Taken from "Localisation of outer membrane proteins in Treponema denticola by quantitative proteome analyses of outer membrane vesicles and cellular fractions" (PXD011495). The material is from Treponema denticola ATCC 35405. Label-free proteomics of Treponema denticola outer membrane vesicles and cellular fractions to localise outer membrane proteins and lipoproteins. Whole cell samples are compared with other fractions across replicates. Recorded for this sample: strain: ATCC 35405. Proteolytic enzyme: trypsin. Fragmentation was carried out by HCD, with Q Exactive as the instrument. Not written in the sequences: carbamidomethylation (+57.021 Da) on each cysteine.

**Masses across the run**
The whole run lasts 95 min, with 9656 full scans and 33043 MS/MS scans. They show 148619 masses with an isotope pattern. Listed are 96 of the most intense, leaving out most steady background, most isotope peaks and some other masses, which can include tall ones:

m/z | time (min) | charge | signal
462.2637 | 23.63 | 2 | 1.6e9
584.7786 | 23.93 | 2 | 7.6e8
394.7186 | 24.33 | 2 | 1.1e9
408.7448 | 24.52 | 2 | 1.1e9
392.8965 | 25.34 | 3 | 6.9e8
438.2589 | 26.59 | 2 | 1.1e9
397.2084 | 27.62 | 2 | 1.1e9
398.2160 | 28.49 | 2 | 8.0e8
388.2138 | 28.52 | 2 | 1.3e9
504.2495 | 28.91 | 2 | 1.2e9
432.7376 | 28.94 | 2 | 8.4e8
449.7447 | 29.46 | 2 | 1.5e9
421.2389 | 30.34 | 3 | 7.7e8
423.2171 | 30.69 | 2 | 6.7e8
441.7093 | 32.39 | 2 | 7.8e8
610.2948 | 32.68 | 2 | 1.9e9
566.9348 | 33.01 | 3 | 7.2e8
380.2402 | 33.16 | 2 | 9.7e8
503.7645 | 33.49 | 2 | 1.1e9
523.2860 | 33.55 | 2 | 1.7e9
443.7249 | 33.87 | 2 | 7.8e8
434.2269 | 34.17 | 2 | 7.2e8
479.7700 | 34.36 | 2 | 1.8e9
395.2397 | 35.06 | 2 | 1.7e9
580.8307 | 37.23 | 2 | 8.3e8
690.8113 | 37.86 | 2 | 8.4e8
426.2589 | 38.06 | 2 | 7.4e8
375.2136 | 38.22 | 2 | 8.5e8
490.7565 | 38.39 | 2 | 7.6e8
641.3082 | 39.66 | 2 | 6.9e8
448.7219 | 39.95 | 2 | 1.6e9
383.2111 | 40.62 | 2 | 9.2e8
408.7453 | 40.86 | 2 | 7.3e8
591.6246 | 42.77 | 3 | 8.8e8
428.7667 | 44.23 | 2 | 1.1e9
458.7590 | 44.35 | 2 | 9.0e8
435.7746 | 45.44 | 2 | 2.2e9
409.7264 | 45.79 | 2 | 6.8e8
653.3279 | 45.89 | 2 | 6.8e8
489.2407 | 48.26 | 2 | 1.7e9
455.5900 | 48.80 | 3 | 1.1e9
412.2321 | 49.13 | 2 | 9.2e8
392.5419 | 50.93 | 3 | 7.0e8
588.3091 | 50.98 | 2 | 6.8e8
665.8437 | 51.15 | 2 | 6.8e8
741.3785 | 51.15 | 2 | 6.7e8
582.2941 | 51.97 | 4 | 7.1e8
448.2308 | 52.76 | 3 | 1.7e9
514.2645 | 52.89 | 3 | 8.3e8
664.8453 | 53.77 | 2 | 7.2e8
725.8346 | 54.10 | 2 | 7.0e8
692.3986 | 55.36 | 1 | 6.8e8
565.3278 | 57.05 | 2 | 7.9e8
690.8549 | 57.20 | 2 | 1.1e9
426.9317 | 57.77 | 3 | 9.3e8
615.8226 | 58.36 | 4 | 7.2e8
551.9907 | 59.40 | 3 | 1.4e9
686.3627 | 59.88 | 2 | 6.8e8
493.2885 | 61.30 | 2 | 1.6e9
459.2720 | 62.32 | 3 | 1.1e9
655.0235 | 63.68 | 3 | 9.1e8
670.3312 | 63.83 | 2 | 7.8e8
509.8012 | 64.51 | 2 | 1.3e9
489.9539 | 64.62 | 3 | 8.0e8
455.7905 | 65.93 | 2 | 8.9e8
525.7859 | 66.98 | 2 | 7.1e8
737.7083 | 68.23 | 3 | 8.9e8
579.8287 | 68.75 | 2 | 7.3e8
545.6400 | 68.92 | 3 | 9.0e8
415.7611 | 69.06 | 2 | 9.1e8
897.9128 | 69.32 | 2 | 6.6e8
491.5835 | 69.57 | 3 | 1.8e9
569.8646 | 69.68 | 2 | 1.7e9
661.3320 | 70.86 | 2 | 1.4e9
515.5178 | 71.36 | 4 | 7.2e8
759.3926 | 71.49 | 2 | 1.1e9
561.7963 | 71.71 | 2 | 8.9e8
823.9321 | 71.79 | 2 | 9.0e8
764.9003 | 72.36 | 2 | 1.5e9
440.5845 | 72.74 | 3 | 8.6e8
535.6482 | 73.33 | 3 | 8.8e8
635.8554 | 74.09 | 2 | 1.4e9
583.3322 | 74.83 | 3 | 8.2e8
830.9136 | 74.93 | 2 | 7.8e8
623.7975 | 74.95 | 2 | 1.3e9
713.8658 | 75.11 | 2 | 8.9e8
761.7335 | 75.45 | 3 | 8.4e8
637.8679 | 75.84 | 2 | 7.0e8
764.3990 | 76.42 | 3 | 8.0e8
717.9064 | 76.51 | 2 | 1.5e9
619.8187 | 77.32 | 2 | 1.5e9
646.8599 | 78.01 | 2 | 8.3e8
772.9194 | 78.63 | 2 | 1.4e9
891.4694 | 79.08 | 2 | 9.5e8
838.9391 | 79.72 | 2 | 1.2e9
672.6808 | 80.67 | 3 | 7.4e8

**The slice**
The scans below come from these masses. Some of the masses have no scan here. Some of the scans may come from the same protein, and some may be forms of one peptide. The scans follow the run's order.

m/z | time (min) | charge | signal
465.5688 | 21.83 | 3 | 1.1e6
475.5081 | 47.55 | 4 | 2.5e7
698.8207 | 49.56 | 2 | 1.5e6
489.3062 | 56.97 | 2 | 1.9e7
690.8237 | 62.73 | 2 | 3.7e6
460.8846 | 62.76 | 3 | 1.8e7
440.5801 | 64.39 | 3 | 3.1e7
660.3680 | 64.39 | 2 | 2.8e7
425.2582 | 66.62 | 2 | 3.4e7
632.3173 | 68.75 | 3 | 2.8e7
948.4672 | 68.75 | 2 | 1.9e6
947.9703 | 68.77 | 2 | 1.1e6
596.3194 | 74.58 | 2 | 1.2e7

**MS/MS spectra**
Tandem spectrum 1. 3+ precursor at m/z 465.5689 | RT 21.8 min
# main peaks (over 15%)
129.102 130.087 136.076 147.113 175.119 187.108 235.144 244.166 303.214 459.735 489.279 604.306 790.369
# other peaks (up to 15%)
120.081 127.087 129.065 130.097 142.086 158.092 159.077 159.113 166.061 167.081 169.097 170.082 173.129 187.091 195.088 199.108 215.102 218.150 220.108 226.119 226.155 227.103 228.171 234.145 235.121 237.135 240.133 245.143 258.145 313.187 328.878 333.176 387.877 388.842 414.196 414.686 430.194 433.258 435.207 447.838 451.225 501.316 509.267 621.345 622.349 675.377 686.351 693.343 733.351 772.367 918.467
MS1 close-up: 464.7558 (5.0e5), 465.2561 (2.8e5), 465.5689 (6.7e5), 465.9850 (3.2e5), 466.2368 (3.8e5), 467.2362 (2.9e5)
Identified fragments: 175.119: y1 +R, 303.214: y2 +K, 489.279: y4 +GE, 245.143: y4++, 604.306: y5 +D, 733.351: y6 +E, 790.369: y7 +G, 918.467: y8 +K, 459.735: y8++, 509.267: y9++ +V, 215.102: b2 +DV, 158.092: y1-NH3, 772.367: y7-H2O, 451.225: y8-NH3++, 187.108: a2, 228.171: int VK, 240.133: int EK-H2O, 258.145: int EK, 430.194: int KGED, 136.076: imm Y
Peptide: DVYVKGEDGEKR
Confidence: almost certain, 99%
Protein: DNA-directed RNA polymerase subunit beta (rpoB, Q73JJ7)

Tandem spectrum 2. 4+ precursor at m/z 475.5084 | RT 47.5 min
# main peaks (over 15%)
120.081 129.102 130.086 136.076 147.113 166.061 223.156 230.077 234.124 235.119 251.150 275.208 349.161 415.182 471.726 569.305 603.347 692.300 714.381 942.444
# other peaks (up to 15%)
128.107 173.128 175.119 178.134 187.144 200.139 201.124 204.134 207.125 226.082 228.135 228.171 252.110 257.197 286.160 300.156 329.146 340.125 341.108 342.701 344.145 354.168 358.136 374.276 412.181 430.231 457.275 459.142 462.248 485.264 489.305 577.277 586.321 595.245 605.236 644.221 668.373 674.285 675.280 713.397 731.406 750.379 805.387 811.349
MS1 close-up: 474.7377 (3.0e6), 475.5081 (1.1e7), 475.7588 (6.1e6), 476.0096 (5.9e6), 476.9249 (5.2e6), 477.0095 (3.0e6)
Identified fragments: 147.113: y1 +K, 275.208: y2 +K, 374.276: y3 +V, 489.305: y4 +D, 603.347: y5 +N, 731.406: y6 +Q, 251.150: b2 +IH, 485.264: b4 +PH, 300.156: b5++ +N, 942.444: b8 +IDD, 471.726: b8++, 129.102: y1-H2O, 130.086: y1-NH3, 257.197: y2-H2O, 586.321: y5-NH3, 713.397: y6-H2O, 714.381: y6-NH3, 223.156: a2, 329.146: int NDV, 344.145: int IDD, 349.161: int PHN, 358.136: int QND, 462.248: int PHNI, 577.277: int PHNID, 692.300: int PHNIDD
Peptide: IHPHNIDDLIQNDVKK
Confidence: almost certain, 99%
Protein: DNA-directed RNA polymerase subunit beta (rpoB, Q73JJ7)

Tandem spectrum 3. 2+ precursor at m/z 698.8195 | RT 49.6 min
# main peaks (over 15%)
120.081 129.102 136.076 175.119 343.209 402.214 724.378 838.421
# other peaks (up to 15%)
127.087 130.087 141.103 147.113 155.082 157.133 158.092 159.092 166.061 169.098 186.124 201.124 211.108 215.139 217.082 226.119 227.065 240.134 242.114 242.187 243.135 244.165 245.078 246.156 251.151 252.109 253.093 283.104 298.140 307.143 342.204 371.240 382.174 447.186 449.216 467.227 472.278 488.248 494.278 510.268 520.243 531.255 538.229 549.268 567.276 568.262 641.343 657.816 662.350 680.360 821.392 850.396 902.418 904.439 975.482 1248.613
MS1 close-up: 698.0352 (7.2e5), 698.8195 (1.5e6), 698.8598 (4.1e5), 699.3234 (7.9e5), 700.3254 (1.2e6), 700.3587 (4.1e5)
Identified fragments: 175.119: y1 +R, 246.156: y2 +A, 494.278: y4 +FT, 641.343: y5 +F, 902.418: y7 +NM[Oxidation], 520.243: y8++ +H, 245.078: b2 +ED, 158.092: y1-NH3, 724.378: y6-CH4SO, 838.421: y7-CH4SO, 975.482: y8-CH4SO, 488.248: y8-CH4SO++, 227.065: b2-H2O, 217.082: a2, 120.081: imm F
Peptide: EDLHNM[Oxidation]FFTAR
Confidence: almost certain, 99%
Protein: DNA-directed RNA polymerase subunit beta (rpoB, Q73JJ7)

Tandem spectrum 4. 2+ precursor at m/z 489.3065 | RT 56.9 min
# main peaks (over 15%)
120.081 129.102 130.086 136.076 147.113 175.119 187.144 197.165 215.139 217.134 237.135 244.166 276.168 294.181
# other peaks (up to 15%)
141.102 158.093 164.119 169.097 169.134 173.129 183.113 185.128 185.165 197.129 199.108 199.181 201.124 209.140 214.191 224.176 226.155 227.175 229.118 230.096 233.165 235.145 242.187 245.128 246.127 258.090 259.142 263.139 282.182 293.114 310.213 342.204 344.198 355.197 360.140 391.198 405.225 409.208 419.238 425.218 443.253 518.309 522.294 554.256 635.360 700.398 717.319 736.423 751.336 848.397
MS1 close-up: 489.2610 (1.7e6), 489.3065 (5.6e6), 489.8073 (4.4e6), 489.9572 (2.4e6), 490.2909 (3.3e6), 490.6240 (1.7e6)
Identified fragments: 147.113: y1 +K, 294.181: y2 +F, 409.208: y3 +D, 522.294: y4 +I, 736.423: y6 +TI, 242.187: b2 +KI, 129.102: y1-H2O, 130.086: y1-NH3, 391.198: y3-H2O, 224.176: b2-H2O, 214.191: a2, 342.204: int IID, 443.253: int TIID, 120.081: imm F
Peptide: KITIIDFK
Confidence: almost certain, 99%
Protein: DNA-directed RNA polymerase subunit beta (rpoB, Q73JJ7)

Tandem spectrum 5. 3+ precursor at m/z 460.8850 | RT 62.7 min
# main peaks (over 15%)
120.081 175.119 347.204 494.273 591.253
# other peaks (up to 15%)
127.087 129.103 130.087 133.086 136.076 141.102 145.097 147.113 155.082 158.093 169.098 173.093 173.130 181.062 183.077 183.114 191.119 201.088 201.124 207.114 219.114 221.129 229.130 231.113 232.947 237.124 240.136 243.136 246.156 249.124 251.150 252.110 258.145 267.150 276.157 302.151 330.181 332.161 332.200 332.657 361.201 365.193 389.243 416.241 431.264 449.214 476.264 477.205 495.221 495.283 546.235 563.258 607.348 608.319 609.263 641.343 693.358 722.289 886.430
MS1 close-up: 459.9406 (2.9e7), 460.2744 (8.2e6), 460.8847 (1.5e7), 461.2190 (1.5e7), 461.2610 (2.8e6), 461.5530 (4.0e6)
Compared with scan 3, the neutral mass is about 15.99 Da lighter. Recurring here: scan 3's y1, y2, y4 and y5. Shifted by that mass: that scan's y7 to 886.430.
Identified fragments: 175.119: y1 +R, 246.156: y2 +A, 347.204: y3 +T, 494.273: y4 +F, 641.343: y5 +F, 886.430: y7 +NM, 495.221: b4, 609.263: b5 +N, 158.093: y1-NH3, 229.130: y2-NH3, 330.181: y3-NH3, 476.264: y4-H2O, 477.205: b4-H2O, 591.253: b5-H2O, 722.289: b6-H2O, 145.097: int TA-CO, 155.082: int TA-H2O, 173.093: int TA, 221.129: int FT-CO, 231.113: int FT-H2O, 249.124: int FT, 251.150: int LH, 252.110: int HN, 365.193: int LHN, 120.081: imm F
Peptide: EDLHNMFFTAR
Confidence: almost certain, 99%
Protein: DNA-directed RNA polymerase subunit beta (rpoB, Q73JJ7)

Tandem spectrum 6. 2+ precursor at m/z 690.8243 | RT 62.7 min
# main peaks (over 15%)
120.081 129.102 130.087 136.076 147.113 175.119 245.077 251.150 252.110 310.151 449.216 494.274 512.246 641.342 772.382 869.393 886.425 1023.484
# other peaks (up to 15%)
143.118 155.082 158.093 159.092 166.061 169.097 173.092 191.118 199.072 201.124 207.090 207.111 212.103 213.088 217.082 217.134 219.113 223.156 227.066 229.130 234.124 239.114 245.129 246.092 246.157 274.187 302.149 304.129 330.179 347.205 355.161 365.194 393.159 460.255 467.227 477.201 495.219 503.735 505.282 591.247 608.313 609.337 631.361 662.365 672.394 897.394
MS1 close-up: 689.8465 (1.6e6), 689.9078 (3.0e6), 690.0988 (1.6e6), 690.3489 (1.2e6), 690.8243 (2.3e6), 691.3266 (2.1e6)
The same neutral mass as scan 5, at another charge and at about the same time. Shared peaks include scan 5's b4, y1, y2, y3, y4, y5 and y7.
Identified fragments: 175.119: y1 +R, 246.157: y2 +A, 347.205: y3 +T, 494.274: y4 +F, 641.342: y5 +F, 772.382: y6 +M, 886.425: y7 +N, 1023.484: y8 +H, 512.246: y8++, 245.077: b2 +ED, 495.219: b4 +LH, 158.093: y1-NH3, 229.130: y2-NH3, 330.179: y3-NH3, 869.393: y7-NH3, 503.735: y8-NH3++, 227.066: b2-H2O, 591.247: b5-H2O, 217.082: a2, 467.227: a4, 155.082: int TA-H2O, 173.092: int TA, 223.156: int LH-CO, 246.092: int NM, 251.150: int LH, 252.110: int HN, 365.194: int LHN, 393.159: int NMF, 120.081: imm F
Peptide: EDLHNMFFTAR
Confidence: almost certain, 99%
Protein: DNA-directed RNA polymerase subunit beta (rpoB, Q73JJ7)

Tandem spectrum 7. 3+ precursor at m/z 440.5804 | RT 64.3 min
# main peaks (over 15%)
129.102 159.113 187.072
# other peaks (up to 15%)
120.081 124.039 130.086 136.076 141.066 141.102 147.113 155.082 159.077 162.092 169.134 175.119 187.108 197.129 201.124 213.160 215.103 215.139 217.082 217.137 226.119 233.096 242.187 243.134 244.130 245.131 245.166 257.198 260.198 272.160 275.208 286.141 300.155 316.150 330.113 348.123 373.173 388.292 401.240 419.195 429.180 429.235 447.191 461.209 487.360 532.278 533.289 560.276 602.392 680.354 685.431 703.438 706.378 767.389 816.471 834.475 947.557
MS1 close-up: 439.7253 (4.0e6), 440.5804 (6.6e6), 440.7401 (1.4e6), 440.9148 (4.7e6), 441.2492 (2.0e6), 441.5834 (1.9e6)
Identified fragments: 147.113: y1 +K, 275.208: y2 +K, 388.292: y3 +L, 487.360: y4 +V, 602.392: y5 +D, 703.438: y6 +T, 834.475: y7 +M, 947.557: y8 +I, 187.108: b2 +SV, 244.130: b3 +G, 373.173: b4 +E, 129.102: y1-H2O, 130.086: y1-NH3, 257.198: y2-H2O, 685.431: y6-H2O, 816.471: y7-H2O, 226.119: b3-H2O, 159.113: a2, 159.077: int GE-CO, 187.072: int GE, 213.160: int VL, 215.103: int DV, 215.139: int EI-CO, 217.082: int TD, 217.137: int IM-CO, 233.096: int MT, 242.187: int LK, 243.134: int EI, 245.131: int IM, 286.141: int VGE, 300.155: int GEI, 316.150: int TDV, 330.113: int MTD-H2O, 348.123: int MTD, 429.235: int TDVL, 447.191: int MTDV, 461.209: int IMTD
Peptide: SVGEIMTDVLKK
Confidence: almost certain, 99%
Protein: DNA-directed RNA polymerase subunit beta (rpoB, Q73JJ7)

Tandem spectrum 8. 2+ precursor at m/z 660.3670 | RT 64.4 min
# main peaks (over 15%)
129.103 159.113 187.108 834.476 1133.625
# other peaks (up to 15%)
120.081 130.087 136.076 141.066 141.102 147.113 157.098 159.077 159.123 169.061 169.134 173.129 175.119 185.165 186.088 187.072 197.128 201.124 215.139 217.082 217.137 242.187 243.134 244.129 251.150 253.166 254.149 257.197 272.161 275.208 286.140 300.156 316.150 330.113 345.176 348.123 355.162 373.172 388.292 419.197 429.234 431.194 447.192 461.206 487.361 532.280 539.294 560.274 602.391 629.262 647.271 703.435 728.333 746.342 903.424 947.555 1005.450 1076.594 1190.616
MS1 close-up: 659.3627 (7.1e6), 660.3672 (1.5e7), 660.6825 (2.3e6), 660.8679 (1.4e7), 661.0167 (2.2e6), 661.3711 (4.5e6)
The same neutral mass as scan 7, at another charge and at about the same time. The peaks in common include that scan's y1, y2, y3, y4, y5, y6, y7 and y8.
Identified fragments: 147.113: y1 +K, 275.208: y2 +K, 388.292: y3 +L, 487.361: y4 +V, 602.391: y5 +D, 703.435: y6 +T, 834.476: y7 +M, 947.555: y8 +I, 1076.594: y9 +E, 1133.625: y10 +G, 187.108: b2 +SV, 244.129: b3 +G, 373.172: b4 +E, 129.103: y1-H2O, 130.087: y1-NH3, 257.197: y2-H2O, 355.162: b4-H2O, 159.113: a2, 345.176: a4, 157.098: int VG, 159.077: int GE-CO, 169.061: int GE-H2O, 187.072: int GE, 215.139: int EI-CO, 217.082: int TD, 242.187: int LK, 243.134: int EI, 286.140: int VGE, 300.156: int GEI, 316.150: int TDV, 330.113: int MTD-H2O, 348.123: int MTD, 429.234: int TDVL, 431.194: int GEIM, 447.192: int MTDV, 461.206: int IMTD
Peptide: SVGEIMTDVLKK
Confidence: almost certain, 99%
Protein: DNA-directed RNA polymerase subunit beta (rpoB, Q73JJ7)

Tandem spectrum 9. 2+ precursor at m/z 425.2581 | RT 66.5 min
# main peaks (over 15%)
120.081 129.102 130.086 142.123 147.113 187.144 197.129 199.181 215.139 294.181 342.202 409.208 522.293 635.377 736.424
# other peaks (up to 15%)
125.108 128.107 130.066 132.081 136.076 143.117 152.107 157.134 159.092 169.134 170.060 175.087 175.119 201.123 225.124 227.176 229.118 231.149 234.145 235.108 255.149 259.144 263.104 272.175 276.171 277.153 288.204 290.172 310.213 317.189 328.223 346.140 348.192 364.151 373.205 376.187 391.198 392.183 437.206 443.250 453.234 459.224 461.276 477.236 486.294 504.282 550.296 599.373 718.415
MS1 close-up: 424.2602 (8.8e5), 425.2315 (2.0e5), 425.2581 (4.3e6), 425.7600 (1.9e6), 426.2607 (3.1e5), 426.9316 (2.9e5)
Relative to scan 4, this peptide measures about 128.10 Da lighter. The peaks in common include scan 4's y1, y2, y3, y4 and y6.
Identified fragments: 147.113: y1 +K, 294.181: y2 +F, 409.208: y3 +D, 522.293: y4 +I, 635.377: y5 +I, 736.424: y6 +T, 215.139: b2 +IT, 328.223: b3 +I, 129.102: y1-H2O, 130.086: y1-NH3, 276.171: y2-H2O, 277.153: y2-NH3, 391.198: y3-H2O, 392.183: y3-NH3, 504.282: y4-H2O, 718.415: y6-H2O, 197.129: b2-H2O, 310.213: b3-H2O, 187.144: a2, 199.181: int II-CO, 201.123: int ID-CO, 227.176: int II, 229.118: int ID, 235.108: int DF-CO, 263.104: int DF, 342.202: int IID, 376.187: int IDF, 443.250: int TIID, 120.081: imm F
Peptide: ITIIDFK
Confidence: almost certain, 99%
Protein: DNA-directed RNA polymerase subunit beta (rpoB, Q73JJ7)

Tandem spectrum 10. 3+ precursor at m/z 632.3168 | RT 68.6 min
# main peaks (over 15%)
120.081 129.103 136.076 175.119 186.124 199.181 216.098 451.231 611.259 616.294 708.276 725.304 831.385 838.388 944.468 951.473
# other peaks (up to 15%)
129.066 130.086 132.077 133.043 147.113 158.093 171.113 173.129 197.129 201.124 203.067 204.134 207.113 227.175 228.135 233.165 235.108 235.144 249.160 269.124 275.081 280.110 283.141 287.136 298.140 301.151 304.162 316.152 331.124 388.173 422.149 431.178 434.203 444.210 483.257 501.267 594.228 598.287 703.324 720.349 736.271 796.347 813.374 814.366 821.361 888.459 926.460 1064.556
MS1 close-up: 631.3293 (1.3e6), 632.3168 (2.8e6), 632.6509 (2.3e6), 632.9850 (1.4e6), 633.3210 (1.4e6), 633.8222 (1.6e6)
Identified fragments: 175.119: y1 +R, 304.162: y2 +E, 451.231: y3 +F, 611.259: y4 +C, 725.304: y5 +N, 838.388: y6 +I, 951.473: y7 +I, 1064.556: y8 +I, 186.124: b2 +GK, 301.151: b3 +D, 501.267: b5 +SL, 616.294: b6 +D, 703.324: b7 +S, 831.385: b8 +Q, 944.468: b9 +I, 158.093: y1-NH3, 287.136: y2-NH3, 434.203: y3-NH3, 708.276: y5-NH3, 821.361: y6-NH3, 283.141: b3-H2O, 483.257: b5-H2O, 598.287: b6-H2O, 813.374: b8-H2O, 814.366: b8-NH3, 926.460: b9-H2O, 173.129: int SL-CO, 199.181: int II-CO, 201.124: int SL, 203.067: int DS, 216.098: int SQ, 227.175: int II, 228.135: int IN, 275.081: int NC, 298.140: int DSL-H2O, 316.152: int DSL, 331.124: int DSQ, 422.149: int NCF, 431.178: int DSLD, 444.210: int LDSQ, 120.081: imm F, 133.043: imm C(cam)
Peptide: GKDSLDSQIIINCFER
Confidence: almost certain, 99%
Protein: DNA-directed RNA polymerase subunit beta (rpoB, Q73JJ7)

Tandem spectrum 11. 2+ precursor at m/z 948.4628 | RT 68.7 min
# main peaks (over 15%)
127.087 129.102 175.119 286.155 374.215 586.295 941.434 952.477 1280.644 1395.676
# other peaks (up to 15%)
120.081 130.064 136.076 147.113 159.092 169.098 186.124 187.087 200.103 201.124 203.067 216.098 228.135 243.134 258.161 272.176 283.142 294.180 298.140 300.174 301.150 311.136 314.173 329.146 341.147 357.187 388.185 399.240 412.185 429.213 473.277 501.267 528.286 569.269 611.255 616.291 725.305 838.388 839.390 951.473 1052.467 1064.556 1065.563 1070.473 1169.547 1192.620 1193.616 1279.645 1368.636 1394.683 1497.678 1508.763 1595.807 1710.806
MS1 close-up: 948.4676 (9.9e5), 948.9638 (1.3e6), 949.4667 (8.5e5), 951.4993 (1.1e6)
Relative to scan 10, the neutral mass is about 0.98 Da heavier. The peaks in common include that scan's b5, b6, y1, y4, y5, y6, y7 and y8.
Identified fragments: 175.119: y1 +R, 611.255: y4 +CFE, 725.305: y5 +N, 838.388: y6 +I, 951.473: y7 +I, 1064.556: y8 +I, 1193.616: y9 +Q[Deamidated], 1280.644: y10 +S, 1395.676: y11 +D, 1508.763: y12 +L, 1710.806: y14 +DS, 186.124: b2 +GK, 301.150: b3 +D, 388.185: b4 +S, 501.267: b5 +L, 616.291: b6 +D, 286.155: y2-H2O, 169.098: b2-NH3, 283.142: b3-H2O, 120.081: imm F, 839.390: y6 M+1
Peptide: GKDSLDSQ[Deamidated]IIINCFER
Confidence: highly likely, 95%
Protein: DNA-directed RNA polymerase subunit beta (rpoB, Q73JJ7)

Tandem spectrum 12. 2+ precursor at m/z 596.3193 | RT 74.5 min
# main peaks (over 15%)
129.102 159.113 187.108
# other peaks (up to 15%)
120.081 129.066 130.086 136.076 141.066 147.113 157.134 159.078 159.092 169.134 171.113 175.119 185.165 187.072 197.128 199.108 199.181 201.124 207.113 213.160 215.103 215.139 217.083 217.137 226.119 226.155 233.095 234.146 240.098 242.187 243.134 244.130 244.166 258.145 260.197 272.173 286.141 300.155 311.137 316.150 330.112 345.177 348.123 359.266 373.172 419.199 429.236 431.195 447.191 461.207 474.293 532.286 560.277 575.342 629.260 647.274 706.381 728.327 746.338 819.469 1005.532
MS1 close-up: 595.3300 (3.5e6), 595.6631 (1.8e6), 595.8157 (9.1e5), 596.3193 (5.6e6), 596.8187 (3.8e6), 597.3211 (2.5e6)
Against scan 7, the neutral mass is about 128.10 Da lighter. The peaks in common include scan 7's b2, b3, b4 and y1. Moved by the same mass: scan 7's y3 to 260.197 (y2 here), y4 to 359.266 (y3 here), y5 to 474.293 (y4 here), y6 to 575.342 (y5 here), y7 to 706.381 (y6 here).
Identified fragments: 147.113: y1 +K, 260.197: y2 +L, 359.266: y3 +V, 474.293: y4 +D, 575.342: y5 +T, 706.381: y6 +M, 819.469: y7 +I, 1005.532: y9 +GE, 187.108: b2 +SV, 244.130: b3 +G, 373.172: b4 +E, 129.102: y1-H2O, 130.086: y1-NH3, 242.187: y2-H2O, 345.177: y6-NH3++, 226.119: b3-H2O, 159.113: a2, 159.078: int GE-CO, 185.165: int VL-CO, 187.072: int GE, 213.160: int VL, 215.103: int DV, 215.139: int EI-CO, 217.083: int TD, 233.095: int MT, 243.134: int EI, 286.141: int VGE, 300.155: int GEI, 316.150: int TDV, 330.112: int MTD-H2O, 348.123: int MTD, 429.236: int TDVL, 431.195: int GEIM, 447.191: int MTDV, 461.207: int IMTD
Peptide: SVGEIMTDVLK
Confidence: almost certain, 99%
Protein: DNA-directed RNA polymerase subunit beta (rpoB, Q73JJ7)

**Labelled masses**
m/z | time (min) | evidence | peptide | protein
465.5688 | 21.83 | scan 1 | DVYVKGEDGEKR | rpoB
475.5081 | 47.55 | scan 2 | IHPHNIDDLIQNDVKK | rpoB
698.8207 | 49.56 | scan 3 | EDLHNM[Oxidation]FFTAR | rpoB
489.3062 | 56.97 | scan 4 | KITIIDFK | rpoB
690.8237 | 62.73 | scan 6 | EDLHNMFFTAR | rpoB
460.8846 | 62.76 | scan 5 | EDLHNMFFTAR | rpoB
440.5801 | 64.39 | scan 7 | SVGEIMTDVLKK | rpoB
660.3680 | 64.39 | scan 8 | SVGEIMTDVLKK | rpoB
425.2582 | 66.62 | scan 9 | ITIIDFK | rpoB
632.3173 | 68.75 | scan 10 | GKDSLDSQIIINCFER | rpoB
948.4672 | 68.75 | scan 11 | GKDSLDSQ[Deamidated]IIINCFER | rpoB
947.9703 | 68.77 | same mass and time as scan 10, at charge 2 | GKDSLDSQIIINCFER | rpoB
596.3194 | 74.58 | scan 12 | SVGEIMTDVLK | rpoB

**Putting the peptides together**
- Scans 1, 2, 3, 4, 5, 6, 7, 8, 9, 10, 11 and 12: 8 peptides of DNA-directed RNA polymerase subunit beta (rpoB, Q73JJ7). These scans cover residues 242-253, 262-300, 341-351 and 413-424 of its 1167 residues.